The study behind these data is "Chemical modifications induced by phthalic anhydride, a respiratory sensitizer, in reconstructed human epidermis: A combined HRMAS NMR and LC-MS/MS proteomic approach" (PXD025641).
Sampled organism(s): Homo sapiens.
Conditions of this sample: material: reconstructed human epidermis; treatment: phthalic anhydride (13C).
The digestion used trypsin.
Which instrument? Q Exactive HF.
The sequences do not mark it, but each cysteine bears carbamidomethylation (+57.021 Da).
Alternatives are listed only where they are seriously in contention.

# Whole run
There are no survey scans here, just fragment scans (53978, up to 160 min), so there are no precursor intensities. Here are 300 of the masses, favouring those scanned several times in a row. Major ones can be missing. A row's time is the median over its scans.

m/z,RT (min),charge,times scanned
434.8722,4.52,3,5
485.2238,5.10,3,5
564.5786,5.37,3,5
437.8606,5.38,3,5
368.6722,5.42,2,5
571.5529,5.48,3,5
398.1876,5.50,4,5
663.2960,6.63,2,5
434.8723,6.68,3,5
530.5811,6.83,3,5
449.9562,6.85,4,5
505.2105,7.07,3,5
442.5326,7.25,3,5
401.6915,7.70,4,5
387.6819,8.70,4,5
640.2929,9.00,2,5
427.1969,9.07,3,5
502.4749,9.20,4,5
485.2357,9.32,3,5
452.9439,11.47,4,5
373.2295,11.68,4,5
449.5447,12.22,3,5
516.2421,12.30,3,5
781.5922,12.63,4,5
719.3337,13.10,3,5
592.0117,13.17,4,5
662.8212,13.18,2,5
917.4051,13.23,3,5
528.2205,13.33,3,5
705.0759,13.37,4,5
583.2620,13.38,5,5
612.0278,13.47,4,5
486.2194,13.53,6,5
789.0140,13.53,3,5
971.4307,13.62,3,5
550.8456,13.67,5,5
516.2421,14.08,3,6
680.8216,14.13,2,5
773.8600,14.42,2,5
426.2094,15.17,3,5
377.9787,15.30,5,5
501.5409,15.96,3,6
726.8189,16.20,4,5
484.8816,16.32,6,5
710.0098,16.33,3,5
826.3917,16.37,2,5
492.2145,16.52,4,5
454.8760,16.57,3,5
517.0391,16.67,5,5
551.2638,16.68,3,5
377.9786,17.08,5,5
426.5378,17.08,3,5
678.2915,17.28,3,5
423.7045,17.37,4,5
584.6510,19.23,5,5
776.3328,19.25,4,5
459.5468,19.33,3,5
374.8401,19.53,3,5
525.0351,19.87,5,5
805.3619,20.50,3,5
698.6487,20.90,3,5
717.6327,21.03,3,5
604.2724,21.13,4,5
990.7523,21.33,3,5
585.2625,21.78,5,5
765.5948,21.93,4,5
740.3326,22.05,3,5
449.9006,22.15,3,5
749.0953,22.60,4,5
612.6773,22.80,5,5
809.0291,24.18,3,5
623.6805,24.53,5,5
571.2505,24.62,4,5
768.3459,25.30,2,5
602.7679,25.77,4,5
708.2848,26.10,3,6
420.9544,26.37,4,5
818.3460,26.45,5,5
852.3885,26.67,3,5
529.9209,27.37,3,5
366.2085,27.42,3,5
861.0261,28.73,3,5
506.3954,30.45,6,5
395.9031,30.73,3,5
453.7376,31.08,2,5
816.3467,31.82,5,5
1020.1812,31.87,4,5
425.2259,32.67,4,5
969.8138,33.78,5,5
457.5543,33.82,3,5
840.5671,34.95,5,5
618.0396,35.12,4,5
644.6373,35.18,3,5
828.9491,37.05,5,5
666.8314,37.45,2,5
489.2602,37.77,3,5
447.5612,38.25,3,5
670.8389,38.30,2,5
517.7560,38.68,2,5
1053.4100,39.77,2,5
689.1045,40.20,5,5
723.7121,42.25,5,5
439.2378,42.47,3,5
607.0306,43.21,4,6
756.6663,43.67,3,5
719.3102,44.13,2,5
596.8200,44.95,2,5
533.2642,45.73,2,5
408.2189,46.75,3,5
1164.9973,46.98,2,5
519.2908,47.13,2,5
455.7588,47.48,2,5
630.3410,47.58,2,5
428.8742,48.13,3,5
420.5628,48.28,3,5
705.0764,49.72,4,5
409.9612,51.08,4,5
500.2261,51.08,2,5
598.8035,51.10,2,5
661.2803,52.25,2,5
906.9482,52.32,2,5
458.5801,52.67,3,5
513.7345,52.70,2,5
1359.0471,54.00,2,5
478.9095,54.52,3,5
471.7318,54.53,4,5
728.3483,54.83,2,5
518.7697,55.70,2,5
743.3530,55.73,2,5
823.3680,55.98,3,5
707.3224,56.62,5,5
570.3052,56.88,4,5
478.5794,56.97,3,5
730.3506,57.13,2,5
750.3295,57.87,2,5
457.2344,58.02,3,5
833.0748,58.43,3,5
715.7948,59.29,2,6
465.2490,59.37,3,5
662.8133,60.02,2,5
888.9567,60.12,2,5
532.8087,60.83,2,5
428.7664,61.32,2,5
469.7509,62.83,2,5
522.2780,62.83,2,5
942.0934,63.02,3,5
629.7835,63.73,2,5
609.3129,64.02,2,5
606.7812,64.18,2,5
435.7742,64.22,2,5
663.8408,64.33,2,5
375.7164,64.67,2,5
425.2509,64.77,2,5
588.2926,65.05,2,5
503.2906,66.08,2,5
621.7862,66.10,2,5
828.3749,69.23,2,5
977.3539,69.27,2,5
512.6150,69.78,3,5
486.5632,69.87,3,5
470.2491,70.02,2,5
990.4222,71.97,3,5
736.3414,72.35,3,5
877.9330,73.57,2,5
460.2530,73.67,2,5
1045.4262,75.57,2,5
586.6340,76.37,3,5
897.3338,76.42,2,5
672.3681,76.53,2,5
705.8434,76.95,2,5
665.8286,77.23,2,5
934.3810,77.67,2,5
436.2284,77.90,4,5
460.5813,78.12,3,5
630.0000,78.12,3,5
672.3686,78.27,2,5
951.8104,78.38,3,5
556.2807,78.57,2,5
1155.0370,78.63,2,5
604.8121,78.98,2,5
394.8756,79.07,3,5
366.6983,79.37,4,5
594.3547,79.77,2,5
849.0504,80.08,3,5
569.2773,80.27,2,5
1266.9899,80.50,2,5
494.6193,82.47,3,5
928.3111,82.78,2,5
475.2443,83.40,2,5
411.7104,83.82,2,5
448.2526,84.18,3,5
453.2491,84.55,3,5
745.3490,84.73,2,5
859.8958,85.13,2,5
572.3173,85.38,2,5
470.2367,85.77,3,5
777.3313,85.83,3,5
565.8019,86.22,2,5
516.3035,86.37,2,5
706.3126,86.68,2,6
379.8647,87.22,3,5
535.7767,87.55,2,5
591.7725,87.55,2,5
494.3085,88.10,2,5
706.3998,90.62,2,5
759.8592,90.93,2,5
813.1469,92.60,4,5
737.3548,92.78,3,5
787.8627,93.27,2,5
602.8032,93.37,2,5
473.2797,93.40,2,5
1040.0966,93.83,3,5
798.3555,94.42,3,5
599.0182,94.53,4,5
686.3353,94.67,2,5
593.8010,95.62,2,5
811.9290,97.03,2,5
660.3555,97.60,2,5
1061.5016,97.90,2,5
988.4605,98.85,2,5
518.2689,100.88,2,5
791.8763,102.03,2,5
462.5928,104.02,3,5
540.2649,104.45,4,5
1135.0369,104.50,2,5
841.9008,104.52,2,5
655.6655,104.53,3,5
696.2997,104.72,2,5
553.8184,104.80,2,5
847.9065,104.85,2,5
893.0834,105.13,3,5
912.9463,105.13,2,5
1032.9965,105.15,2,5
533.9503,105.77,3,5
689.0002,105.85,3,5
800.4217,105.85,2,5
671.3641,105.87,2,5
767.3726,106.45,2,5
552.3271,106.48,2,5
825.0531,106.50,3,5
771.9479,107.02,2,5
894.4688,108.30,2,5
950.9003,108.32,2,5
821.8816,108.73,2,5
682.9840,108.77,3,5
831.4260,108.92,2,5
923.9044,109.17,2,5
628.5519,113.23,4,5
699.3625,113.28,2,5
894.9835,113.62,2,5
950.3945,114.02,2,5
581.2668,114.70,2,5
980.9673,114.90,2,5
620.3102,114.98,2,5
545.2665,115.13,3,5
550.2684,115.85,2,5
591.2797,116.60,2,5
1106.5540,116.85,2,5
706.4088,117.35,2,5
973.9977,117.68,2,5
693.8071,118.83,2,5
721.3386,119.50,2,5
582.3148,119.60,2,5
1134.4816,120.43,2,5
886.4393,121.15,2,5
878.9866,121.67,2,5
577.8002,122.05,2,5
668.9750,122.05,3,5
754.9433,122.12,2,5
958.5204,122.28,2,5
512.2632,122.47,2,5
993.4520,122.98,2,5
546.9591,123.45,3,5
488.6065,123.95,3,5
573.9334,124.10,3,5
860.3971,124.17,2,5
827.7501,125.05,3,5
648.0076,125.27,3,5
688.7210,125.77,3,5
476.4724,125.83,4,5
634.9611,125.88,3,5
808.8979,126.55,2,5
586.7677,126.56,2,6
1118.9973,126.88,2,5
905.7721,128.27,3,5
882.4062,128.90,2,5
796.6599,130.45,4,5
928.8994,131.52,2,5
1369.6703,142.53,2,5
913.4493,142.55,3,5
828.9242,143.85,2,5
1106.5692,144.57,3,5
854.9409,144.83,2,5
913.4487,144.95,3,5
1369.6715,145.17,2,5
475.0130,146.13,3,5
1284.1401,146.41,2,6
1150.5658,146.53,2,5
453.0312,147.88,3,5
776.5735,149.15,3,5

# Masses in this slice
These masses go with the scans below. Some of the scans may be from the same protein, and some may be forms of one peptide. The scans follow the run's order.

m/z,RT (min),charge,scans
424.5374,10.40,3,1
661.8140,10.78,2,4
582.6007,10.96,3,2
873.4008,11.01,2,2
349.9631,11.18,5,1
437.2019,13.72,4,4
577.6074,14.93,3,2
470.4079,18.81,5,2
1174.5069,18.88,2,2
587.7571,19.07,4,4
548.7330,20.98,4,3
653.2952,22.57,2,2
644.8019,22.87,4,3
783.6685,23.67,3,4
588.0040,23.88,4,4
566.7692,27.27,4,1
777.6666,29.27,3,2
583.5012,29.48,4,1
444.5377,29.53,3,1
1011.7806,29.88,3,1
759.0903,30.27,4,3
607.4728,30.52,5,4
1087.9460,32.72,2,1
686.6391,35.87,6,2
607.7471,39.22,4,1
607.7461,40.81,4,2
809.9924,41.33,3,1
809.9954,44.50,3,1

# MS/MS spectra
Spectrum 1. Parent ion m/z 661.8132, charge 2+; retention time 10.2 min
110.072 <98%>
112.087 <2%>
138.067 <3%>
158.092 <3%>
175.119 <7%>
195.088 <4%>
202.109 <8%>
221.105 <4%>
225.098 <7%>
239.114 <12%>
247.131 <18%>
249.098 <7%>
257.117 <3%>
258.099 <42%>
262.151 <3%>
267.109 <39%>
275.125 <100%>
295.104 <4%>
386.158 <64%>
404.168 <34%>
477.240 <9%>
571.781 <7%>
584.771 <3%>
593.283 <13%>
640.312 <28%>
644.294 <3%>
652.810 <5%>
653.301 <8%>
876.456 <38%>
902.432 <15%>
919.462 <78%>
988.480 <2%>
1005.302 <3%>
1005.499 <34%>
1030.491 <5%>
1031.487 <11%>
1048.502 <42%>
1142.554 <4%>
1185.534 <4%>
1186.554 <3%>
Peptide call: HHEPSTR[Deamidated]AGSSR (60%)
Protein: Filaggrin (FLG, P20930), if the peptide is right
Marked peaks:
  175.12 y1
  262.15 y2
  477.24 y5
  919.46 y9
  1048.50 y10
  593.28 y11(2+)
  275.13 b2
  404.17 b3
  158.09 y1-17
  902.43 y9-17
  1030.49 y10-18
  584.77 y11-17(2+)
  257.12 b2-18
  386.16 b3-18
  247.13 a2
  652.81 p-18(2+)
  653.30 p-17(2+)
  239.11 int HE-28
  249.10 int HE-18
  267.11 int HE
  110.07 imm H
  112.09 imm R-17

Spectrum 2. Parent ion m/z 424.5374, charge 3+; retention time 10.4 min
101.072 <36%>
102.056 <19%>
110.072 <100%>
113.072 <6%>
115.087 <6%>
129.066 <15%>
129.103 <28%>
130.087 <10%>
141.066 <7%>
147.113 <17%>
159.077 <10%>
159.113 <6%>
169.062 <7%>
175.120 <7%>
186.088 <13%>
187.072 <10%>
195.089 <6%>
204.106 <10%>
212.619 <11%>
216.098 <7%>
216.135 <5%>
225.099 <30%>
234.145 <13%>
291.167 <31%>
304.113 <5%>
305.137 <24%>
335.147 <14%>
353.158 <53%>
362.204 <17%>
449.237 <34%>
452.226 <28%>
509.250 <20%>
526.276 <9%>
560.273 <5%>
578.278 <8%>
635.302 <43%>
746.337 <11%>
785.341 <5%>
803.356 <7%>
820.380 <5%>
Peptide call: HSQVGQGESAGSK (99%)
Protein: Filaggrin (FLG, P20930)
Marked peaks:
  147.11 y1
  234.15 y2
  291.17 y3
  362.20 y4
  449.24 y5
  578.28 y6
  635.30 y7
  820.38 y9
  225.10 b2
  353.16 b3
  452.23 b4
  509.25 b5
  129.10 y1-18
  130.09 y1-17
  216.14 y2-18
  560.27 y6-18
  746.34 y8-17
  803.36 y9-17
  335.15 b3-18
  129.07 int AG
  141.07 int SA-18
  159.08 int SA
  169.06 int GE-18
  186.09 int GQ
  187.07 int GE
  216.10 int SQ
  101.07 imm Q
  102.06 imm E
  110.07 imm H

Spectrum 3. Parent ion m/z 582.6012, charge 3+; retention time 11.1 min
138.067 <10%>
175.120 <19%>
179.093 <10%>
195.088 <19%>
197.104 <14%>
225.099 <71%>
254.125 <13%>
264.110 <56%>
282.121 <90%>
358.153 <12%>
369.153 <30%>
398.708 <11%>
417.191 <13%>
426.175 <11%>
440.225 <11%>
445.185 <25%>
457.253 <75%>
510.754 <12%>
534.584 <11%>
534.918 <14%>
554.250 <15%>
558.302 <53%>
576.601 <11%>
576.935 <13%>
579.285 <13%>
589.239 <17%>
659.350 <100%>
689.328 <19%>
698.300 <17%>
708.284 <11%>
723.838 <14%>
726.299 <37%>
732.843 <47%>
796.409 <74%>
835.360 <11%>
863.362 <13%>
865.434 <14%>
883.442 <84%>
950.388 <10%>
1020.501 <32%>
Peptide call: SGHSGYHHSHTTPQGR (99%)
Protein: Filaggrin (FLG, P20930)
Marked peaks:
  175.12 y1
  457.25 y4
  558.30 y5
  659.35 y6
  796.41 y7
  398.71 y7(2+)
  883.44 y8
  1020.50 y9
  510.75 y9(2+)
  579.29 y10(2+)
  689.33 y12(2+)
  732.84 y13(2+)
  534.58 y14(3+)
  282.12 b3
  369.15 b4
  426.18 b5
  589.24 b6
  726.30 b7
  863.36 b8
  950.39 b9
  440.23 y4-17
  865.43 y8-18
  723.84 y13-18(2+)
  264.11 b3-18
  708.28 b7-18
  254.13 a3
  698.30 a7
  835.36 a8
  576.60 p-18(3+)
  195.09 int GH
  197.10 int HS-28
  225.10 int HS
  358.15 int GYH
  445.19 int HSGY
  534.92 y14(3+) iso1
  576.94 p-18(3+) iso1

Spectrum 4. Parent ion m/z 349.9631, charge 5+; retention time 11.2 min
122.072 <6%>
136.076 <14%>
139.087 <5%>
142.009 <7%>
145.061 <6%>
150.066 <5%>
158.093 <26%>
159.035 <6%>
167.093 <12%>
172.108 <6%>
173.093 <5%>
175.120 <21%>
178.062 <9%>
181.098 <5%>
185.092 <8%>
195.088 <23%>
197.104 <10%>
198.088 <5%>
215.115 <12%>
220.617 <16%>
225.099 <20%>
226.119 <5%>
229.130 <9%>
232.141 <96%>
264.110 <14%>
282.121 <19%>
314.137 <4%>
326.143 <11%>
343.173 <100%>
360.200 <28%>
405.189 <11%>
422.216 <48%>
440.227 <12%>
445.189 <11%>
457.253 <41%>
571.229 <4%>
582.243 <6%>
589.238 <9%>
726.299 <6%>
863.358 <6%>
Same neutral mass as scan 3, in a different charge state and at about the same time. The peaks in common include scan 3's b3, b6, b7, b8, y1 and y4.
Peptide call: SGHSGYHHSHTTPQGR (99%)
Protein: Filaggrin (FLG, P20930)
Marked peaks:
  175.12 y1
  232.14 y2
  360.20 y3
  457.25 y4
  229.13 y4(2+)
  145.06 b2
  282.12 b3
  589.24 b6
  726.30 b7
  863.36 b8
  158.09 y1-17
  215.12 y2-17
  343.17 y3-17
  440.23 y4-17
  220.62 y4-17(2+)
  264.11 b3-18
  571.23 b6-18
  167.09 int GH-28
  195.09 int GH
  197.10 int HS-28
  225.10 int HS
  226.12 int PQ
  136.08 imm Y

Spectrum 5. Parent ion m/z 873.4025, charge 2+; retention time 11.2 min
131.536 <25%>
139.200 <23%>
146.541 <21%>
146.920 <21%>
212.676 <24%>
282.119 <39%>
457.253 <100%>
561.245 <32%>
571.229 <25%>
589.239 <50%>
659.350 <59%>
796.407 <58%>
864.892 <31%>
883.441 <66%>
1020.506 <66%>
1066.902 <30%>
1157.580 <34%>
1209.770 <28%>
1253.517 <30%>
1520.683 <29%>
Same neutral mass as scan 3, in a different charge state and at about the same time. Recurring here: scan 3's b3, b6, y4, y6, y7, y8 and y9.
Peptide call: SGHSGYHHSHTTPQGR (90%)
Protein: Filaggrin (FLG, P20930)
Marked peaks:
  457.25 y4
  659.35 y6
  796.41 y7
  883.44 y8
  1020.51 y9
  282.12 b3
  589.24 b6
  571.23 b6-18
  561.25 a6
  864.89 p-17(2+)

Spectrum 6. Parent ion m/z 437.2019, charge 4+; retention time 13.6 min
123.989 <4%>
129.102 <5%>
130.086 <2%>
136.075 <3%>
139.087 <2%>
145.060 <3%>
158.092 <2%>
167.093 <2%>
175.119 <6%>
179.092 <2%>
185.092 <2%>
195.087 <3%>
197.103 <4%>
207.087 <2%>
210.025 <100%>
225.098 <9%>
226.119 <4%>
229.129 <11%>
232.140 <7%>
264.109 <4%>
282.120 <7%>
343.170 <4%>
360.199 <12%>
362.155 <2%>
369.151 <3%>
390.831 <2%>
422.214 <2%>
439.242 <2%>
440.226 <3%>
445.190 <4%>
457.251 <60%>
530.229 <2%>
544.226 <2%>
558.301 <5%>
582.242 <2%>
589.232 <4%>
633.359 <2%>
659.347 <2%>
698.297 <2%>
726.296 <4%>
The same neutral mass as scan 4, at another charge, but 2 min later. Shared peaks include scan 4's b3, b6, b7, y1, y2, y3, y4 and y4(2+).
Peptide call: SGHSGYHHSHTTPQGR (99%)
Protein: Filaggrin (FLG, P20930)
Marked peaks:
  175.12 y1
  232.14 y2
  360.20 y3
  457.25 y4
  229.13 y4(2+)
  558.30 y5
  659.35 y6
  145.06 b2
  282.12 b3
  369.15 b4
  589.23 b6
  726.30 b7
  544.23 b10(2+)
  158.09 y1-17
  343.17 y3-17
  439.24 y4-18
  440.23 y4-17
  264.11 b3-18
  698.30 a7
  167.09 int GH-28
  195.09 int GH
  197.10 int HS-28
  207.09 int HS-18
  225.10 int HS
  226.12 int PQ
  362.16 int HHS
  136.08 imm Y

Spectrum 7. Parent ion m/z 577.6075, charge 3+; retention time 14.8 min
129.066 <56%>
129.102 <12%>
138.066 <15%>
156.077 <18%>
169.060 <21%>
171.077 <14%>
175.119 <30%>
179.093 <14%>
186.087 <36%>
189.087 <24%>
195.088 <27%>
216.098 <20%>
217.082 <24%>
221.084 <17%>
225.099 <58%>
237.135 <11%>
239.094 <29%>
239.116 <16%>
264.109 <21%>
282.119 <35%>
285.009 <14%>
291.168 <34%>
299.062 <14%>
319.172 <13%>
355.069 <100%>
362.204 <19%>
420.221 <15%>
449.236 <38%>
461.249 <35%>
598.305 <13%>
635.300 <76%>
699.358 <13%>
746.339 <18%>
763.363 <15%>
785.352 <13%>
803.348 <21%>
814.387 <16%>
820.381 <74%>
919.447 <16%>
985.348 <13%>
Compared with scan 2, this peptide measures about 459.21 Da heavier. Recurring here: that scan's y3, y4, y5, y7 and y9.
Peptide call: AGSSRHSQ[Deamidated]VGQGESAGSK (65%); AGSSRHSQVGQGESAGSK with an M+1 precursor (20%)
Either deamidation, or the instrument picked a heavier isotope.
Protein: Filaggrin (FLG, P20930)
Marked peaks (top candidate):
  291.17 y3
  362.20 y4
  449.24 y5
  635.30 y7
  763.36 y8
  820.38 y9
  919.45 y10
  129.07 b2
  216.10 b3
  129.10 y1-18
  746.34 y8-17
  803.35 y9-17

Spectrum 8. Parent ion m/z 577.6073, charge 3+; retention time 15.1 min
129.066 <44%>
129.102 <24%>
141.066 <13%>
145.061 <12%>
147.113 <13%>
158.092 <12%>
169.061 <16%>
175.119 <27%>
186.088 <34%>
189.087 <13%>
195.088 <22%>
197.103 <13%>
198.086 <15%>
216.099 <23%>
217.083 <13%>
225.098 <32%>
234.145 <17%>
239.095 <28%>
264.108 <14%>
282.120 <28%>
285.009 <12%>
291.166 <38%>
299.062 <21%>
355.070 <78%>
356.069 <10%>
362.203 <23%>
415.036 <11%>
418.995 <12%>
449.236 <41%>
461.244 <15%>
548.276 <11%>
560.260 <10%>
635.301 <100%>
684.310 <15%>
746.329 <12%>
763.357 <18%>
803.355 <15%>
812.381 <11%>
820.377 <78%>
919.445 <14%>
Compared with scan 2, the neutral mass is about 459.21 Da heavier. The peaks in common include that scan's y1, y2, y3, y4, y5, y7 and y9. Shifted by that mass: scan 2's b2 to 684.31 (b7 here).
Peptide call: AGSSR[Deamidated]HSQVGQGESAGSK (90%)
Protein: Filaggrin (FLG, P20930)
Marked peaks:
  147.11 y1
  234.15 y2
  291.17 y3
  362.20 y4
  449.24 y5
  635.30 y7
  763.36 y8
  820.38 y9
  919.45 y10
  129.07 b2
  216.10 b3
  684.31 b7
  129.10 y1-18
  746.33 y8-17
  803.36 y9-17
  198.09 b3-18
  145.06 int GS
  158.09 int GQ-28
  186.09 int GQ
  189.09 int ES-28
  197.10 int HS-28
  217.08 int ES
  225.10 int HS

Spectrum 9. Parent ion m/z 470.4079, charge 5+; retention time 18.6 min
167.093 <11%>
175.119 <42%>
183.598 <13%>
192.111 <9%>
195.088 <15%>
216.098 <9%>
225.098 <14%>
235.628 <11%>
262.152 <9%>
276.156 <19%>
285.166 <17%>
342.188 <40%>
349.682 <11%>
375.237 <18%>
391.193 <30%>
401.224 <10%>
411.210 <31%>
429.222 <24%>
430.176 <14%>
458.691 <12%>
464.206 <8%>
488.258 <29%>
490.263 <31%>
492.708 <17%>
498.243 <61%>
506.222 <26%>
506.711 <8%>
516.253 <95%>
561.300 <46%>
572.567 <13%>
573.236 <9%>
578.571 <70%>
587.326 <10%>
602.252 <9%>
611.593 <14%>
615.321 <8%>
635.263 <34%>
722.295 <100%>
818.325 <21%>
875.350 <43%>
Peptide call: RQGSSVSQDRDSEGHSEDSER (99%)
Protein: Filaggrin (FLG, P20930)
Marked peaks:
  175.12 y1
  391.19 y3
  506.22 y4
  635.26 y5
  722.30 y6
  430.18 y7(2+)
  458.69 y8(2+)
  578.57 y15(3+)
  611.59 y16(3+)
  285.17 b2
  342.19 b3
  429.22 b4
  516.25 b5
  615.32 b6
  411.21 b4-18
  498.24 b5-18
  401.22 a4
  488.26 a5
  587.33 a6
  167.09 int GH-28
  195.09 int GH
  216.10 int SQ
  225.10 int HS

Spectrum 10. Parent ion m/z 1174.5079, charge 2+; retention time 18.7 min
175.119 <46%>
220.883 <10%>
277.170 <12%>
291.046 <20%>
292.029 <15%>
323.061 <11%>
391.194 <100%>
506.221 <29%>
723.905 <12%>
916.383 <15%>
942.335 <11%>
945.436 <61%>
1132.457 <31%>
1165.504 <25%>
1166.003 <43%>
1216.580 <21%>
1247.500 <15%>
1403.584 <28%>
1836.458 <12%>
Same neutral mass as scan 9, at another charge and at about the same time. Shared peaks include scan 9's y1, y3 and y4.
Peptide call: RQGSSVSQDRDSEGHSEDSER (90%)
Protein: Filaggrin (FLG, P20930)
Marked peaks:
  175.12 y1
  391.19 y3
  506.22 y4
  916.38 y8
  1132.46 y10
  1247.50 y11
  1403.58 y12
  945.44 b9
  1216.58 b11
  1165.50 p-18(2+)
  1166.00 p-17(2+)

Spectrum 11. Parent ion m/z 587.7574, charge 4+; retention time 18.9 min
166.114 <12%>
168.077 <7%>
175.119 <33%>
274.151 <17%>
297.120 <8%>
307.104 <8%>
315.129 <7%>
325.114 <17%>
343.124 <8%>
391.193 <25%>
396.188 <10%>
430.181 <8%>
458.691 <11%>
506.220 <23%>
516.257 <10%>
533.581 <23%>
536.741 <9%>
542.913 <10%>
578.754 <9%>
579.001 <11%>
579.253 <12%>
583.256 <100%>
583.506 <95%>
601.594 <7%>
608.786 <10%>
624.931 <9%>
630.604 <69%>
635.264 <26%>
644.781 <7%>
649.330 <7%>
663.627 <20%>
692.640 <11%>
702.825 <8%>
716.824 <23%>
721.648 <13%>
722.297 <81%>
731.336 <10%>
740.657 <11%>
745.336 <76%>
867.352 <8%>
Same neutral mass as scan 10, at another charge and at about the same time. The peaks in common include scan 10's y1, y3 and y4.
Peptide call: RQGSSVSQDRDSEGHSEDSER (99%)
Protein: Filaggrin (FLG, P20930)
Marked peaks:
  175.12 y1
  391.19 y3
  506.22 y4
  635.26 y5
  722.30 y6
  430.18 y7(2+)
  458.69 y8(2+)
  867.35 y15(2+)
  516.26 b5
  608.79 b11(2+)
  716.82 b13(2+)
  745.34 b14(2+)
  542.91 b15(3+)
  583.26 p-18(4+)
  583.51 p-17(4+)

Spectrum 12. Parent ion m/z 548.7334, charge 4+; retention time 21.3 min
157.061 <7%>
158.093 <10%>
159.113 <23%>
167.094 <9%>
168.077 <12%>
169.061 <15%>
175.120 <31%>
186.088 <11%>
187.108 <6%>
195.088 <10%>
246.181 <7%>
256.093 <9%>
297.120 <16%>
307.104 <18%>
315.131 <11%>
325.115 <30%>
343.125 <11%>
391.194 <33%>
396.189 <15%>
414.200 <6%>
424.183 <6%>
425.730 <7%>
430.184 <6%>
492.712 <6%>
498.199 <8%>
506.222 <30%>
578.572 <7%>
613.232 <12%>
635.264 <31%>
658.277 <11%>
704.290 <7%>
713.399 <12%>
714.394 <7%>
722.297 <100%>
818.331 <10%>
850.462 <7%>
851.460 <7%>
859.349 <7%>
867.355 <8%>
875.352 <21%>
Against scan 11, this peptide measures about 156.10 Da lighter. Recurring here: scan 11's y1, y3, y4, y5, y6, y7(2+) and y15(2+).
Peptide call: QGSSVSQDRDSEGHSEDSER (90%)
Protein: Filaggrin (FLG, P20930)
Marked peaks:
  175.12 y1
  391.19 y3
  506.22 y4
  635.26 y5
  722.30 y6
  859.35 y7
  430.18 y7(2+)
  867.36 y15(2+)
  578.57 y15(3+)
  186.09 b2
  704.29 y6-18
  168.08 b2-18
  169.06 b2-17
  256.09 b3-17
  343.13 b4-17
  658.28 b13-18(2+)
  158.09 a2
  159.11 int SV-28
  167.09 int GH-28
  187.11 int SV
  195.09 int GH

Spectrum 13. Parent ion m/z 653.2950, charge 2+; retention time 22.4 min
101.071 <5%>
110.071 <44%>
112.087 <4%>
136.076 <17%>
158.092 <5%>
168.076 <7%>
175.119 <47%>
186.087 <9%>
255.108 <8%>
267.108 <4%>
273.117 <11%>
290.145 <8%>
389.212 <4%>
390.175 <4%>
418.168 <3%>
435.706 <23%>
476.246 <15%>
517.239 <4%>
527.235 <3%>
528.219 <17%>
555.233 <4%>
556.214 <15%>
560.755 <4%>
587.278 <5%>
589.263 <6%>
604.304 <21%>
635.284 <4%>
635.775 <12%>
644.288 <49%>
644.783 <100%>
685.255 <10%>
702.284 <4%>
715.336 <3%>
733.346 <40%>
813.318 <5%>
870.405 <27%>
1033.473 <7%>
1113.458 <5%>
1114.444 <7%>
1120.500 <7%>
Peptide call: QGSYHEQSVDR (99%)
Protein: Filaggrin (FLG, P20930)
Marked peaks:
  175.12 y1
  290.15 y2
  389.21 y3
  476.25 y4
  604.30 y5
  733.35 y6
  870.41 y7
  435.71 y7(2+)
  1033.47 y8
  517.24 y8(2+)
  1120.50 y9
  560.76 y9(2+)
  589.26 y10(2+)
  186.09 b2
  273.12 b3
  702.28 b6
  587.28 y5-17
  715.34 y6-18
  168.08 b2-18
  255.11 b3-18
  418.17 b4-18
  555.23 b5-18
  556.21 b5-17
  685.26 b6-17
  813.32 b7-17
  1113.46 b10-18
  1114.44 b10-17
  101.07 a1
  158.09 a2
  644.29 p-18(2+)
  644.78 p-17(2+)
  267.11 int HE
  110.07 imm H
  112.09 imm R-17
  136.08 imm Y

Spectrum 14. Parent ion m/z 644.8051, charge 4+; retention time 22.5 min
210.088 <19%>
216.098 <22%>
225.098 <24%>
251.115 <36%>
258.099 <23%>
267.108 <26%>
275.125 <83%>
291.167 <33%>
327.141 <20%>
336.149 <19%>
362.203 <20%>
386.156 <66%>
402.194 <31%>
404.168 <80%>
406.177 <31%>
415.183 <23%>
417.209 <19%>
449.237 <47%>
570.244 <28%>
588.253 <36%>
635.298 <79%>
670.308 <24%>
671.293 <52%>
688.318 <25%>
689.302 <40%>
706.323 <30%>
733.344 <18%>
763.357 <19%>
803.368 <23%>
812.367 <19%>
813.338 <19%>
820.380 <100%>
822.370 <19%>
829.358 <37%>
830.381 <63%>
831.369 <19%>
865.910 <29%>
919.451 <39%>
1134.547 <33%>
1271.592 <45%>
Peptide call: HHEPSTRAGSSRHSQ[Deamidated]VGQGESAGSK with an M+1 precursor (80%); HHEPSTRAGSSRHSQVGQGESAGSK with an M+2 precursor (5%)
Either deamidation, or the instrument picked a heavier isotope.
Protein: Filaggrin (FLG, P20930)
Marked peaks (top candidate):
  291.17 y3
  362.20 y4
  449.24 y5
  635.30 y7
  763.36 y8
  820.38 y9
  919.45 y10
  830.38 y17(2+)
  865.91 y18(2+)
  275.13 b2
  404.17 b3
  251.12 b4(2+)
  588.25 b5
  689.30 b6
  706.32 y14-17(2+)
  386.16 b3-18
  570.24 b5-18
  671.29 b6-18
  336.15 b6-18(2+)
  216.10 int AGS
  225.10 int HS
  267.11 int HE
  415.18 int EPST

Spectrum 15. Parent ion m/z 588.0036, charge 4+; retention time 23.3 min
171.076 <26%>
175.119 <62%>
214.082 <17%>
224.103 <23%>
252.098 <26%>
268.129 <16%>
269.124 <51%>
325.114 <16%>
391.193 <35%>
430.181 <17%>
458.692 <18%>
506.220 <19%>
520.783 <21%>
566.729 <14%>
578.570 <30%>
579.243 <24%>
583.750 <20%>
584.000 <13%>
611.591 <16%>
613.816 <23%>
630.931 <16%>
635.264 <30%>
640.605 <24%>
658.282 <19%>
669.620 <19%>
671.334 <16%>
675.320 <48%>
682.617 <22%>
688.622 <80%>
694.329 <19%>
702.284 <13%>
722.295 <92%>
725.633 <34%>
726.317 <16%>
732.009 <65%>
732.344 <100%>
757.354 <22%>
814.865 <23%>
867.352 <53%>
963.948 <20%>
Against scan 9, this peptide measures about 0.98 Da heavier. Shared peaks include that scan's y3, y4, y5, y6, y7(2+), y8(2+), y15(3+) and y16(3+).
Peptide call: R[Deamidated]QGSSVSQDRDSEGHSEDSER (95%)
Protein: Filaggrin (FLG, P20930)
Marked peaks:
  175.12 y1
  391.19 y3
  506.22 y4
  635.26 y5
  722.30 y6
  430.18 y7(2+)
  458.69 y8(2+)
  566.73 y10(2+)
  867.35 y15(2+)
  578.57 y15(3+)
  611.59 y16(3+)
  640.61 y17(3+)
  669.62 y18(3+)
  688.62 y19(3+)
  682.62 b19(3+)
  725.63 b20(3+)
  269.12 b2-17
  583.75 p-17(4+)
  584.00 p-17(4+) iso1

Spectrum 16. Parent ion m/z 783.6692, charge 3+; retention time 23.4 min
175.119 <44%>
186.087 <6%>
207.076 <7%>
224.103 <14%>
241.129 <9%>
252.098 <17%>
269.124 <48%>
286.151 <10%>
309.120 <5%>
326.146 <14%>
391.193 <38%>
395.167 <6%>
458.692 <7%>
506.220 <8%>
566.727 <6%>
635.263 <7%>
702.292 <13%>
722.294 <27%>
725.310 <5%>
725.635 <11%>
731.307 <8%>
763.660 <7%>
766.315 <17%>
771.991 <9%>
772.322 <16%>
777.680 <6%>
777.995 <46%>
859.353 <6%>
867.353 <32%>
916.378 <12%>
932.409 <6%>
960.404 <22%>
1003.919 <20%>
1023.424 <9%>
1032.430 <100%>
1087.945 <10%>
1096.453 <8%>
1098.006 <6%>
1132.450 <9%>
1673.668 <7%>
Same neutral mass as scan 15, in a different charge state and at about the same time. Shared peaks include scan 15's y1, y3, y4, y5, y6, y8(2+), y10(2+) and y15(2+).
Peptide call: R[Deamidated]QGSSVSQDRDSEGHSEDSER (90%)
Protein: Filaggrin (FLG, P20930)
Marked peaks:
  175.12 y1
  391.19 y3
  506.22 y4
  635.26 y5
  722.29 y6
  859.35 y7
  916.38 y8
  458.69 y8(2+)
  1132.45 y10
  566.73 y10(2+)
  702.29 y12(2+)
  867.35 y15(2+)
  960.40 y17(2+)
  1003.92 y18(2+)
  1032.43 y19(2+)
  1096.45 y20(2+)
  731.31 y20(3+)
  286.15 b2
  1023.42 b19(2+)
  1087.95 b20(2+)
  269.12 b2-17
  326.15 b3-17
  778.00 p-17(3+)
  186.09 int QG

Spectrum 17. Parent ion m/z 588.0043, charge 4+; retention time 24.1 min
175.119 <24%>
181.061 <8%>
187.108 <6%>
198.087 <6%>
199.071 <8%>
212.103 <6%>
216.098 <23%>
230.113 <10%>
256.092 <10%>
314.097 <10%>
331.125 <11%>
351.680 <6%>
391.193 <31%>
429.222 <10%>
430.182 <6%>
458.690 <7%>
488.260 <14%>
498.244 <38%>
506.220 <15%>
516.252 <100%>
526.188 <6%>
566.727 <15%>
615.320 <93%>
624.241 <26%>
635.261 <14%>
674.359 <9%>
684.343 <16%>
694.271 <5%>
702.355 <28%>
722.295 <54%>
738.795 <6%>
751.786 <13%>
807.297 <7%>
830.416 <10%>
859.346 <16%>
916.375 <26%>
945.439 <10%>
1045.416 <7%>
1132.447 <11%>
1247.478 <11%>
Same neutral mass as scan 16, in a different charge state. A modification may sit on another residue here, which would move the fragments between the two sites. Recurring here: scan 16's y4, y5, y6, y7, y8, y8(2+), y10 and y10(2+).
Peptide call: RQGSSVSQDR[Deamidated]DSEGHSEDSER (90%)
Protein: Filaggrin (FLG, P20930)
Marked peaks:
  175.12 y1
  391.19 y3
  506.22 y4
  635.26 y5
  722.30 y6
  859.35 y7
  430.18 y7(2+)
  916.38 y8
  458.69 y8(2+)
  1045.42 y9
  1132.45 y10
  566.73 y10(2+)
  1247.48 y11
  624.24 y11(2+)
  429.22 b4
  516.25 b5
  615.32 b6
  702.36 b7
  351.68 b7(2+)
  830.42 b8
  945.44 b9
  694.27 y12-17(2+)
  751.79 y13-17(2+)
  498.24 b5-18
  684.34 b7-18
  488.26 a5
  674.36 a7
  187.11 int SV
  198.09 int SQ-18
  216.10 int SQ
  331.13 int SQD

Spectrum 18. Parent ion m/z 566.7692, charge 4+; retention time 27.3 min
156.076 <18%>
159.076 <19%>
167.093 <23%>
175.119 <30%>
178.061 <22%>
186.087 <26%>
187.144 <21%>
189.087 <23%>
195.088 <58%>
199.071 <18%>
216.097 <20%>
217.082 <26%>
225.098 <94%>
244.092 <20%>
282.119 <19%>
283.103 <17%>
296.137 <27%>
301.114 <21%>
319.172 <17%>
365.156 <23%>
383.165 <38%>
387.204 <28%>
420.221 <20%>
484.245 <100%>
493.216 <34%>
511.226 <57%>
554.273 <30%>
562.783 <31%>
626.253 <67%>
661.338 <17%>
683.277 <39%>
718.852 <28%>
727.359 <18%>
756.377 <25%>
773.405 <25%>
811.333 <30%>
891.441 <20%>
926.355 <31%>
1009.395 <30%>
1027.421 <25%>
Peptide call: HSASQDGQDTIR[Deamidated]GHPGSSRGGR (90%)
Protein: Filaggrin (FLG, P20930)
Marked peaks:
  175.12 y1
  773.41 y8
  387.20 y8(2+)
  484.25 y10(2+)
  562.78 y11(2+)
  727.36 y14(2+)
  225.10 b2
  296.14 b3
  383.17 b4
  511.23 b5
  626.25 b6
  683.28 b7
  811.33 b8
  926.36 b9
  1027.42 b10
  756.38 y8-17
  554.27 y11-17(2+)
  661.34 y13-17(2+)
  718.85 y14-17(2+)
  365.16 b4-18
  493.22 b5-18
  1009.40 b10-18
  159.08 int SA
  167.09 int GH-28
  186.09 int GQ
  189.09 int DT-28
  195.09 int GH
  199.07 int DT-18
  216.10 int SQ
  217.08 int DT
  244.09 int QD
  301.11 int QDG

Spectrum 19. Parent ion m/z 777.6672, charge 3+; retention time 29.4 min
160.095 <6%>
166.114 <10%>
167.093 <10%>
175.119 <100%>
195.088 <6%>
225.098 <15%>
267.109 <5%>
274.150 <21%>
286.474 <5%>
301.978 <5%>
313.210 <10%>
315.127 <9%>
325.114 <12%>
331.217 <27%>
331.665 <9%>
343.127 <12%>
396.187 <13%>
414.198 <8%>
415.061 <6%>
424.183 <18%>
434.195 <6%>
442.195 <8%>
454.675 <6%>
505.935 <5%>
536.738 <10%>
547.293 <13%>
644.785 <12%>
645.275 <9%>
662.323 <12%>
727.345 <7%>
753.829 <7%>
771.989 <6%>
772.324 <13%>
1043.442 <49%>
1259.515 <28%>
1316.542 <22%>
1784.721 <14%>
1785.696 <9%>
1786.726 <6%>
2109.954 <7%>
Peptide call: [Gln->pyro-Glu]-QGSSVSQDRDSEGHSEDSERR (99%)
Protein: Filaggrin (FLG, P20930)
Marked peaks:
  175.12 y1
  331.22 y2
  166.11 y2(2+)
  547.29 y4
  274.15 y4(2+)
  662.32 y5
  331.67 y5(2+)
  396.19 y6(2+)
  536.74 y9(2+)
  644.79 y11(2+)
  343.13 b4
  442.20 b5
  772.32 b8
  1043.44 b10
  1259.52 b12
  1316.54 b13
  1784.72 b17
  313.21 y2-18
  325.11 b4-18
  424.18 b5-18
  414.20 a5
  771.99 p-17(3+)
  167.09 int GH-28
  195.09 int GH
  225.10 int HS

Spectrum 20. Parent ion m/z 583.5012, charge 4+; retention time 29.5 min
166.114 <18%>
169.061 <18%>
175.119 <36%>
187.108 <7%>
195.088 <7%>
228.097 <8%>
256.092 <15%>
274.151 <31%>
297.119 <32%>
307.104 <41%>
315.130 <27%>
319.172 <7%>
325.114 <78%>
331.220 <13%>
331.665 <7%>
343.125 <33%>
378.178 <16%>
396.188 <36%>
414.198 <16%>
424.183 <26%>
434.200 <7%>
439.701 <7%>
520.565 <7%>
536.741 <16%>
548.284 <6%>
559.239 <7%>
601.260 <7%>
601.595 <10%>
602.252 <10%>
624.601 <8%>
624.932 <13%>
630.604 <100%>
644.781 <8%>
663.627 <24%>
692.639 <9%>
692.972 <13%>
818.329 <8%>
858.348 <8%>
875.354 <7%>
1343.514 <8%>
Same neutral mass as scan 19, at another charge and at about the same time. The peaks in common include that scan's y1, y2, y2(2+), y4(2+), y5(2+), y6(2+), y9(2+) and y11(2+).
Peptide call: [Gln->pyro-Glu]-QGSSVSQDRDSEGHSEDSERR (99%)
Protein: Filaggrin (FLG, P20930)
Marked peaks:
  175.12 y1
  331.22 y2
  166.11 y2(2+)
  274.15 y4(2+)
  331.67 y5(2+)
  396.19 y6(2+)
  439.70 y7(2+)
  536.74 y9(2+)
  601.26 y10(2+)
  644.78 y11(2+)
  520.57 y13(3+)
  601.60 y15(3+)
  630.60 y16(3+)
  663.63 y17(3+)
  692.64 y18(3+)
  169.06 b2
  256.09 b3
  343.13 b4
  325.11 b4-18
  424.18 b5-18
  228.10 a3
  315.13 a4
  187.11 int SV
  195.09 int GH
  692.97 y18(3+) iso1

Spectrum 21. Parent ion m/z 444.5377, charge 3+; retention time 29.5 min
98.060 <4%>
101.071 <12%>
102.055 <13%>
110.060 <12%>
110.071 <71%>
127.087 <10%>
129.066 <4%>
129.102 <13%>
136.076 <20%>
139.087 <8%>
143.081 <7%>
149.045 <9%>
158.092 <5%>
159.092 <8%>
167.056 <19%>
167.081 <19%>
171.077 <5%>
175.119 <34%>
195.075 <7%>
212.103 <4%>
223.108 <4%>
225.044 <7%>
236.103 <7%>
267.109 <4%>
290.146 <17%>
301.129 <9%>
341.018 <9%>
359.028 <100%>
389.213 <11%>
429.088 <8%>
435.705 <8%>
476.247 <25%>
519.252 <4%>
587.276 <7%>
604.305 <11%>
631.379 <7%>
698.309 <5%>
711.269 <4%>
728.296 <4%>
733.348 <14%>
Compared with scan 13, this peptide measures about 26.02 Da heavier. The peaks in common include that scan's y1, y2, y3, y4, y5, y6 and y7(2+). Shifted by that mass: scan 13's b2 to 212.10, b6 to 728.30.
Peptide call: [Delta:H(2)C(2)]-QGSYHEQSVDR (85%)
Protein: Filaggrin (FLG, P20930)
Marked peaks:
  175.12 y1
  290.15 y2
  389.21 y3
  476.25 y4
  604.31 y5
  733.35 y6
  435.71 y7(2+)
  212.10 b2
  728.30 b6
  158.09 y1-17
  587.28 y5-17
  195.08 b2-17
  711.27 b6-17
  127.09 a1
  267.11 int HE
  301.13 int YH
  101.07 imm Q
  102.06 imm E
  110.07 imm H
  136.08 imm Y

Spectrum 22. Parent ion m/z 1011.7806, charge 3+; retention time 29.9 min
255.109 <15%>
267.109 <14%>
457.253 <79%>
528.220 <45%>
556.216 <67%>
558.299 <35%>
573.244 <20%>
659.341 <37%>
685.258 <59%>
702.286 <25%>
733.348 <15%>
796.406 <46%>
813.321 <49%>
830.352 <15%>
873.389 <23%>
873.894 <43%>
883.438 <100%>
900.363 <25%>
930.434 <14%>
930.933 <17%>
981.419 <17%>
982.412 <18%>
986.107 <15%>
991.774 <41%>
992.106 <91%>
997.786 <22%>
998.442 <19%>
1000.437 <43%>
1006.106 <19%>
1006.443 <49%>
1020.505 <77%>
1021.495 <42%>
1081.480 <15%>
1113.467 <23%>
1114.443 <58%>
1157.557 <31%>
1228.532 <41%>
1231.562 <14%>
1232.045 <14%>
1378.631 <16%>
Peptide call: QGSYHEQSVDRSGHSGYHHSHTTPQGR with an M+1 precursor (80%); QGSYHEQ[Deamidated]SVDRSGHSGYHHSHTTPQGR (10%)
Either deamidation, or the instrument picked a heavier isotope.
Protein: Filaggrin (FLG, P20930)
Marked peaks (top candidate):
  457.25 y4
  558.30 y5
  659.34 y6
  796.41 y7
  883.44 y8
  1020.51 y9
  1157.56 y10
  873.39 y16(2+)
  573.24 b5
  702.29 b6
  830.35 b7
  1000.44 y18-17(2+)
  255.11 b3-18
  556.22 b5-17
  685.26 b6-17
  813.32 b7-17
  998.44 b9-18
  1113.47 b10-18
  1114.44 b10-17
  267.11 int HE
  873.89 y16(2+) iso1

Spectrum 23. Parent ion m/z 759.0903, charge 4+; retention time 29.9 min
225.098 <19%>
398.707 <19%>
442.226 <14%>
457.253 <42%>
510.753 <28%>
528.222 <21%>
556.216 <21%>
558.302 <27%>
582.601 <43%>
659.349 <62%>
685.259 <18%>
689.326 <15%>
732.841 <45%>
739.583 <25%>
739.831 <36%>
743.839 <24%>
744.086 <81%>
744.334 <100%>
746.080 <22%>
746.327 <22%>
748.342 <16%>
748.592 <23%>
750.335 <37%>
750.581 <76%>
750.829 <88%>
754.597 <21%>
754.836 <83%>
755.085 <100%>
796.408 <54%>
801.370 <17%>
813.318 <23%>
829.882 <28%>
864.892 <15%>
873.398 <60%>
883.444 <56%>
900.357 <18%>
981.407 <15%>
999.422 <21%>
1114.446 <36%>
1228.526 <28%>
Compared with scan 5, this peptide measures about 1287.54 Da heavier. Recurring here: scan 5's y4, y6, y7 and y8.
Peptide call: Q[Deamidated]GSYHEQSVDRSGHSGYHHSHTTPQGR (60%); QGSYHEQSVDRSGHSGYHHSHTTPQGR with an M+1 precursor (20%); QGSYHEQ[Deamidated]SVDRSGHSGYHHSHTTPQGR (5%)
Either deamidation, or the instrument picked a heavier isotope.
Protein: Filaggrin (FLG, P20930)
Marked peaks (top candidate):
  457.25 y4
  558.30 y5
  659.35 y6
  796.41 y7
  398.71 y7(2+)
  883.44 y8
  442.23 y8(2+)
  510.75 y9(2+)
  689.33 y12(2+)
  732.84 y13(2+)
  801.37 y14(2+)
  829.88 y15(2+)
  873.40 y16(2+)
  582.60 y16(3+)
  864.89 y16-17(2+)
  556.22 b5-18
  685.26 b6-18
  813.32 b7-18
  900.36 b8-18
  999.42 b9-18
  1114.45 b10-18
  754.84 p-17(4+)
  225.10 int HS
  755.09 p-17(4+) iso1

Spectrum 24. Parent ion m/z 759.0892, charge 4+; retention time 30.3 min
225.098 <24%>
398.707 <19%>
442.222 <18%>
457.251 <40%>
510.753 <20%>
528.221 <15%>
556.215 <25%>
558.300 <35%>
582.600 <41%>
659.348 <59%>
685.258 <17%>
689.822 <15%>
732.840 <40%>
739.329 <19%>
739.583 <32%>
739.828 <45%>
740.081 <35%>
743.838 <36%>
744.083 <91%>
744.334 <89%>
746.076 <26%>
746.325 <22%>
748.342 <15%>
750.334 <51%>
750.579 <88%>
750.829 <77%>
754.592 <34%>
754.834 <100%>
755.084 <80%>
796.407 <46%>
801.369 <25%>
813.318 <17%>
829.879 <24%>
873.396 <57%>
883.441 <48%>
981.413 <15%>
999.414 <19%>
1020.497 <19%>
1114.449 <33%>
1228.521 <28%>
Peptide call: QGSYHEQSVDR[Deamidated]SGHSGYHHSHTTPQGR (35%)
Protein: Filaggrin (FLG, P20930), if the peptide is right
Marked peaks:
  457.25 y4
  558.30 y5
  659.35 y6
  796.41 y7
  398.71 y7(2+)
  883.44 y8
  442.22 y8(2+)
  1020.50 y9
  510.75 y9(2+)
  732.84 y13(2+)
  801.37 y14(2+)
  829.88 y15(2+)
  873.40 y16(2+)
  582.60 y16(3+)
  556.22 b5-17
  685.26 b6-17
  813.32 b7-17
  999.41 b9-17
  1114.45 b10-17
  754.59 p-18(4+)
  754.83 p-17(4+)
  225.10 int HS
  755.08 p-17(4+) iso1

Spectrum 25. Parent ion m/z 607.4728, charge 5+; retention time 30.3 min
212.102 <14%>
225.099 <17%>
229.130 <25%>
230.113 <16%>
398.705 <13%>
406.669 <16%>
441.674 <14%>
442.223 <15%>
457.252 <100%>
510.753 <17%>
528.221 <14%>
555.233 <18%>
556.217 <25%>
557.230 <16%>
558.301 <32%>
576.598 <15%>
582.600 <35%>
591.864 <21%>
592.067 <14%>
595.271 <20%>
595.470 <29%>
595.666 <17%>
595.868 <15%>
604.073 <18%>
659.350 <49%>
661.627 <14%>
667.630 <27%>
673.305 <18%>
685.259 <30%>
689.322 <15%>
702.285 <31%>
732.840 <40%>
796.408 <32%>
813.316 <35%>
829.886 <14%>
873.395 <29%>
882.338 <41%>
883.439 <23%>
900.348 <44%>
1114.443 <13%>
Peptide call: QGSYHEQSVDR[Deamidated]SGHSGYHHSHTTPQGR (35%)
Protein: Filaggrin (FLG, P20930), if the peptide is right
Marked peaks:
  457.25 y4
  229.13 y4(2+)
  558.30 y5
  659.35 y6
  796.41 y7
  398.71 y7(2+)
  883.44 y8
  442.22 y8(2+)
  510.75 y9(2+)
  689.32 y12(2+)
  732.84 y13(2+)
  829.89 y15(2+)
  873.40 y16(2+)
  582.60 y16(3+)
  673.31 y18(3+)
  702.29 b6
  555.23 b5-18
  556.22 b5-17
  685.26 b6-17
  813.32 b7-17
  406.67 b7-18(2+)
  900.35 b8-17
  1114.44 b10-17
  557.23 b10-18(2+)
  604.07 p-17(5+)
  225.10 int HS

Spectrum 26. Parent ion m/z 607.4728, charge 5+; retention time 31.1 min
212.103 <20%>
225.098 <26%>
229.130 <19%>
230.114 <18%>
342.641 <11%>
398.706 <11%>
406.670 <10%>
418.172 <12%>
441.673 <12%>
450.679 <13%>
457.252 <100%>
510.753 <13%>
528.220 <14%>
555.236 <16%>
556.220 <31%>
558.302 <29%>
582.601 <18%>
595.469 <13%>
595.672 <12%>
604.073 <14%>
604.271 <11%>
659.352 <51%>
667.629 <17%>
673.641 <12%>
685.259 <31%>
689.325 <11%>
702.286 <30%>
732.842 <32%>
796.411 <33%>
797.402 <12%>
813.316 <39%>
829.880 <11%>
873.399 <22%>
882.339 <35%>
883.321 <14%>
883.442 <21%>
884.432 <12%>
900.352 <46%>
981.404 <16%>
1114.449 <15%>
Peptide call: QGSYHEQSVDRSGHSGYHHSHTTPQGR with an M+1 precursor (65%); Q[Deamidated]GSYHEQSVDRSGHSGYHHSHTTPQGR (15%); QGSYHEQ[Deamidated]SVDRSGHSGYHHSHTTPQGR (15%)
Either deamidation, or the instrument picked a heavier isotope.
Protein: Filaggrin (FLG, P20930)
Marked peaks (top candidate):
  457.25 y4
  229.13 y4(2+)
  558.30 y5
  659.35 y6
  796.41 y7
  398.71 y7(2+)
  883.44 y8
  510.75 y9(2+)
  689.33 y12(2+)
  732.84 y13(2+)
  829.88 y15(2+)
  873.40 y16(2+)
  582.60 y16(3+)
  702.29 b6
  418.17 b4-18
  555.24 b5-18
  556.22 b5-17
  685.26 b6-17
  342.64 b6-18(2+)
  813.32 b7-17
  406.67 b7-18(2+)
  900.35 b8-17
  450.68 b8-17(2+)
  1114.45 b10-17
  225.10 int HS

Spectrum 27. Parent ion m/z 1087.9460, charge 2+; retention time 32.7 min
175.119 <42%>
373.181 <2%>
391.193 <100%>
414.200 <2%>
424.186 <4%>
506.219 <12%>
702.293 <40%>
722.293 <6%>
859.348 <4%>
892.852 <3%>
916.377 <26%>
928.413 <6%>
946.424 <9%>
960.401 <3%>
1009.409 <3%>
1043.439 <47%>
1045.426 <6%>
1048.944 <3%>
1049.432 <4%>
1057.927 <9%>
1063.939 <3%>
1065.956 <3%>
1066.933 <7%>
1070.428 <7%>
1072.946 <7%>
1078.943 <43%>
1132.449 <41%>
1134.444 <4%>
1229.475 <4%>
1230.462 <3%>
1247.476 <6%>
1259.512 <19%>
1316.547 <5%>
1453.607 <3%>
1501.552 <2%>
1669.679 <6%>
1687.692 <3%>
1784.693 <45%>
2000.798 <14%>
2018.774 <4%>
Compared with scan 12, the neutral mass is about 17.03 Da lighter. Shared peaks include scan 12's y1, y3, y4, y6 and y7.
Peptide call: [Gln->pyro-Glu]-QGSSVSQDRDSEGHSEDSER (99%)
Protein: Filaggrin (FLG, P20930)
Marked peaks:
  175.12 y1
  391.19 y3
  506.22 y4
  722.29 y6
  859.35 y7
  916.38 y8
  1045.43 y9
  1132.45 y10
  1247.48 y11
  702.29 y12(2+)
  960.40 y17(2+)
  928.41 b9
  1043.44 b10
  1259.51 b12
  1316.55 b13
  1453.61 b14
  1669.68 b16
  1784.69 b17
  892.85 b17(2+)
  373.18 y3-18
  1229.48 y11-18
  1230.46 y11-17
  424.19 b5-18
  1078.94 p-18(2+)

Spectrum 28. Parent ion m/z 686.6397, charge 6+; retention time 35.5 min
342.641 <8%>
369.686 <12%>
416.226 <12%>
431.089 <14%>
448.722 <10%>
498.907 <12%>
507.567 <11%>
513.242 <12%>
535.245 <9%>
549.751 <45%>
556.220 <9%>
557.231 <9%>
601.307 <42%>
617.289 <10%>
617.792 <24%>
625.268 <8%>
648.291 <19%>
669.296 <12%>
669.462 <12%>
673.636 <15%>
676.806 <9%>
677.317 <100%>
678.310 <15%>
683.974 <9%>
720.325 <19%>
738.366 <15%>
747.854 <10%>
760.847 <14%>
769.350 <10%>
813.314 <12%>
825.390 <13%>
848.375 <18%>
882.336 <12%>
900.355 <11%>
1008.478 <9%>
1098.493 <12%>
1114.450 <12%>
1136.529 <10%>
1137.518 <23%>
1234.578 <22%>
Peptide call: QGSYHEQSVDRSGHSGYHHSHTTPQ[Deamidated]GRSDASHGQSGPR with an M+2 precursor (35%); QGSYHEQSVDRSGHSGYHHSHTTPQGRSDASHGQSGPR with an M+3 precursor (10%); Q[Deamidated]GSYHEQSVDRSGHSGYHHSHTTPQGRSDASHGQSGPR with an M+2 precursor (10%); QGSYHEQ[Deamidated]SVDRSGHSGYHHSHTTPQGRSDASHGQSGPR with an M+2 precursor (5%)
Either deamidation, or the instrument picked a heavier isotope.
Protein: Filaggrin (FLG, P20930), if the peptide is right
Marked peaks (top candidate):
  416.23 y4
  601.31 y6
  738.37 y7
  369.69 y7(2+)
  825.39 y8
  448.72 y9(2+)
  1098.49 y11
  549.75 y11(2+)
  513.24 y15(3+)
  760.85 y15-17(2+)
  556.22 b5-17
  342.64 b6-18(2+)
  813.31 b7-17
  900.36 b8-17
  1114.45 b10-17
  557.23 b10-18(2+)

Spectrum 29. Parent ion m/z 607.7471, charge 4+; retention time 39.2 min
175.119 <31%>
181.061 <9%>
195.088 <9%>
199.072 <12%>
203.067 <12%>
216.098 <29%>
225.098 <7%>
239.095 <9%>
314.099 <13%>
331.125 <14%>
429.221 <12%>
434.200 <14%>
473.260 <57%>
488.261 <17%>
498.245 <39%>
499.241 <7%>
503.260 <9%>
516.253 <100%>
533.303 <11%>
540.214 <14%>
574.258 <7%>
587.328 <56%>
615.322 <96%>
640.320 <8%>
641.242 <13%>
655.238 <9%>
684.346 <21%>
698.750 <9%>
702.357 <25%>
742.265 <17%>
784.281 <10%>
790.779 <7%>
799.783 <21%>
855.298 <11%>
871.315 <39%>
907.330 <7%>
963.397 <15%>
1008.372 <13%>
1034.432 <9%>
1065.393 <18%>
Compared with scan 9, this peptide measures about 79.96 Da heavier. Recurring here: that scan's b4, b5, b6 and y1.
Peptide call: RQGSSVSQDRDSEGHSEDS[Phospho]ER (60%); RQGSSVSQDRDSEGHS[Phospho]EDSER (20%); RQGSSVSQDRDS[Phospho]EGHSEDSER (5%)
Localization is not certain.
Protein: Filaggrin (FLG, P20930)
Marked peaks (top candidate):
  175.12 y1
  742.27 y12(2+)
  799.78 y13(2+)
  907.33 y15(2+)
  429.22 b4
  516.25 b5
  615.32 b6
  702.36 b7
  790.78 y13-18(2+)
  855.30 y14-17(2+)
  498.25 b5-18
  684.35 b7-18
  488.26 a5
  587.33 a6
  195.09 int GH
  203.07 int DS
  216.10 int SQ
  225.10 int HS
  331.13 int SQD

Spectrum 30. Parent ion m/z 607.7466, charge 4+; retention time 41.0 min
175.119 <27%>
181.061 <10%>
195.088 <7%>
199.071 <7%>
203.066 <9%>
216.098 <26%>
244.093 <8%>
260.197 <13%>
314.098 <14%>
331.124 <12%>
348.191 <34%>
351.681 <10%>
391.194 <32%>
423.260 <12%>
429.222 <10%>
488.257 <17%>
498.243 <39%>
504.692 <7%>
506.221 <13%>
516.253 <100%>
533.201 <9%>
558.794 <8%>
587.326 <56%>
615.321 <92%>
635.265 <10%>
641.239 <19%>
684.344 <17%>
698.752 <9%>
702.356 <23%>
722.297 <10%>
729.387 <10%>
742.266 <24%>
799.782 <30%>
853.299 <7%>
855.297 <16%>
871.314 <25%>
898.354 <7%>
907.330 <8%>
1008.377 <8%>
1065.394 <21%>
Against scan 9, this peptide measures about 79.95 Da heavier. Shared peaks include scan 9's b4, b5, b6, y1, y3, y4, y5 and y6.
Peptide call: RQGSSVSQDRDS[Phospho]EGHSEDSER (70%); RQGSSVSQDRDSEGHS[Phospho]EDSER (15%)
Localization is not certain.
Protein: Filaggrin (FLG, P20930)
Marked peaks (top candidate):
  175.12 y1
  391.19 y3
  506.22 y4
  635.27 y5
  722.30 y6
  799.78 y13(2+)
  907.33 y15(2+)
  429.22 b4
  516.25 b5
  615.32 b6
  702.36 b7
  351.68 b7(2+)
  855.30 y14-17(2+)
  498.24 b5-18
  684.34 b7-18
  488.26 a5
  587.33 a6
  195.09 int GH
  203.07 int DS
  216.10 int SQ
  244.09 int QD
  331.12 int SQD

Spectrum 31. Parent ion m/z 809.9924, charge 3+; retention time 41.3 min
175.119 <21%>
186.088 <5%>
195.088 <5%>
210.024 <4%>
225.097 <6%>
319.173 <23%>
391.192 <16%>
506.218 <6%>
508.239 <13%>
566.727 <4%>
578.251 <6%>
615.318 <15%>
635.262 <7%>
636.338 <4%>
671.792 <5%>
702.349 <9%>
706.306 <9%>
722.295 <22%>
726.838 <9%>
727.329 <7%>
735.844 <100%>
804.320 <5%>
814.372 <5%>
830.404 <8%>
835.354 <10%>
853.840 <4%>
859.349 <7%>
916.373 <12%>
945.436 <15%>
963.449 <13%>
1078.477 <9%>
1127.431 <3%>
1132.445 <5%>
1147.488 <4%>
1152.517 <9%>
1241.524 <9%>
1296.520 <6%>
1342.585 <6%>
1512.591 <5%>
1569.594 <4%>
Peptide call: no reliable match

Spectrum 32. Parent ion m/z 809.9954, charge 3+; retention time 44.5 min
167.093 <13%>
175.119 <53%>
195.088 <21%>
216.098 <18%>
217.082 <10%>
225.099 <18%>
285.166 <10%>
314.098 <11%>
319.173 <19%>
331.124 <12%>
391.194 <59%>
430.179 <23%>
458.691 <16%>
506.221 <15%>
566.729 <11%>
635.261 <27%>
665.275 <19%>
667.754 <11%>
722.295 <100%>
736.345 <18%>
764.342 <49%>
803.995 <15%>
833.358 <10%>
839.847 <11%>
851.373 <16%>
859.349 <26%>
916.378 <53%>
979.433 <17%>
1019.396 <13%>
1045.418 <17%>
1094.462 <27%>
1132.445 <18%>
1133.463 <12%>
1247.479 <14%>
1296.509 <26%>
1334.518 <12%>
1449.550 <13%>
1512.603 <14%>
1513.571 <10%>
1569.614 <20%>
Peptide call: RQGS[Phospho]SVSQDRDSEGHSEDSER (40%); RQGSS[Phospho]VSQDRDSEGHSEDSER (30%); RQGSSVS[Phospho]QDRDSEGHSEDSER (15%)
Localization is not certain.
Protein: Filaggrin (FLG, P20930)
Marked peaks (top candidate):
  175.12 y1
  391.19 y3
  506.22 y4
  635.26 y5
  722.30 y6
  859.35 y7
  430.18 y7(2+)
  916.38 y8
  458.69 y8(2+)
  1045.42 y9
  1132.45 y10
  566.73 y10(2+)
  1247.48 y11
  285.17 b2
  1512.60 b13
  1569.61 b14
  1019.40 b18(2+)
  804.00 p-18(3+)
  167.09 int GH-28
  195.09 int GH
  216.10 int SQ
  217.08 int SE
  225.10 int HS
  331.12 int SQD

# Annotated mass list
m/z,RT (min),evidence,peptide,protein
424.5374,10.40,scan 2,HSQVGQGESAGSK,FLG
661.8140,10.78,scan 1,HHEPSTR[Deamidated]AGSSR (uncertain),"FLG, if the peptide is right"
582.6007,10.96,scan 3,SGHSGYHHSHTTPQGR,FLG
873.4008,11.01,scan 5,SGHSGYHHSHTTPQGR,FLG
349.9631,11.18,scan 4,SGHSGYHHSHTTPQGR,FLG
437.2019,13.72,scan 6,SGHSGYHHSHTTPQGR,FLG
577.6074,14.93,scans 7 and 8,AGSSR[Deamidated]HSQVGQGESAGSK,FLG
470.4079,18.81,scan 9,RQGSSVSQDRDSEGHSEDSER,FLG
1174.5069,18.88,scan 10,RQGSSVSQDRDSEGHSEDSER,FLG
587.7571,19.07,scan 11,RQGSSVSQDRDSEGHSEDSER,FLG
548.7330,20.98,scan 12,QGSSVSQDRDSEGHSEDSER,FLG
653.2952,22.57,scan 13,QGSYHEQSVDR,FLG
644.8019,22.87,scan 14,HHEPSTRAGSSRHSQ[Deamidated]VGQGESAGSK with an M+1 precursor (uncertain),FLG
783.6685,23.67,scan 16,R[Deamidated]QGSSVSQDRDSEGHSEDSER,FLG
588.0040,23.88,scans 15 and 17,R[Deamidated]QGSSVSQDRDSEGHSEDSER,FLG
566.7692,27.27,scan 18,HSASQDGQDTIR[Deamidated]GHPGSSRGGR,FLG
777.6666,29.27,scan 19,[Gln->pyro-Glu]-QGSSVSQDRDSEGHSEDSERR,FLG
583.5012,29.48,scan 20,[Gln->pyro-Glu]-QGSSVSQDRDSEGHSEDSERR,FLG
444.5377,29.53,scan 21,[Delta:H(2)C(2)]-QGSYHEQSVDR,FLG
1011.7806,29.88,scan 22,QGSYHEQSVDRSGHSGYHHSHTTPQGR with an M+1 precursor (uncertain),FLG
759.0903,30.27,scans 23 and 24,Q[Deamidated]GSYHEQSVDRSGHSGYHHSHTTPQGR (uncertain),FLG
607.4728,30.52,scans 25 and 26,QGSYHEQSVDRSGHSGYHHSHTTPQGR with an M+1 precursor (uncertain),FLG
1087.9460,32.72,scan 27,[Gln->pyro-Glu]-QGSSVSQDRDSEGHSEDSER,FLG
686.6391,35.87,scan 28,QGSYHEQSVDRSGHSGYHHSHTTPQ[Deamidated]GRSDASHGQSGPR with an M+2 precursor (only a guess),"FLG, if the peptide is right"
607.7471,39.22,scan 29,RQGSSVSQDRDSEGHSEDS[Phospho]ER (site uncertain),FLG
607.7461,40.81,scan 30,RQGSSVSQDRDS[Phospho]EGHSEDSER (site uncertain),FLG
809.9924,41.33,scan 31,unknown,-
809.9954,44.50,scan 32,RQGS[Phospho]SVSQDRDSEGHSEDSER (site uncertain),FLG

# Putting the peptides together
- Scans 2, 3, 4, 5, 6, 7, 8, 9, 10, 11, 12, 13, 14, 15, 16, 17, 18, 19, 20, 21, 22, 23, 26, 27, 29, 30 and 32: 10 peptides of Filaggrin (FLG, P20930). These scans cover residues 1479-1527, 1561-1585 and 1589-1610 of its 4061 residues. Scans 1, 24, 25 and 28 may belong here too.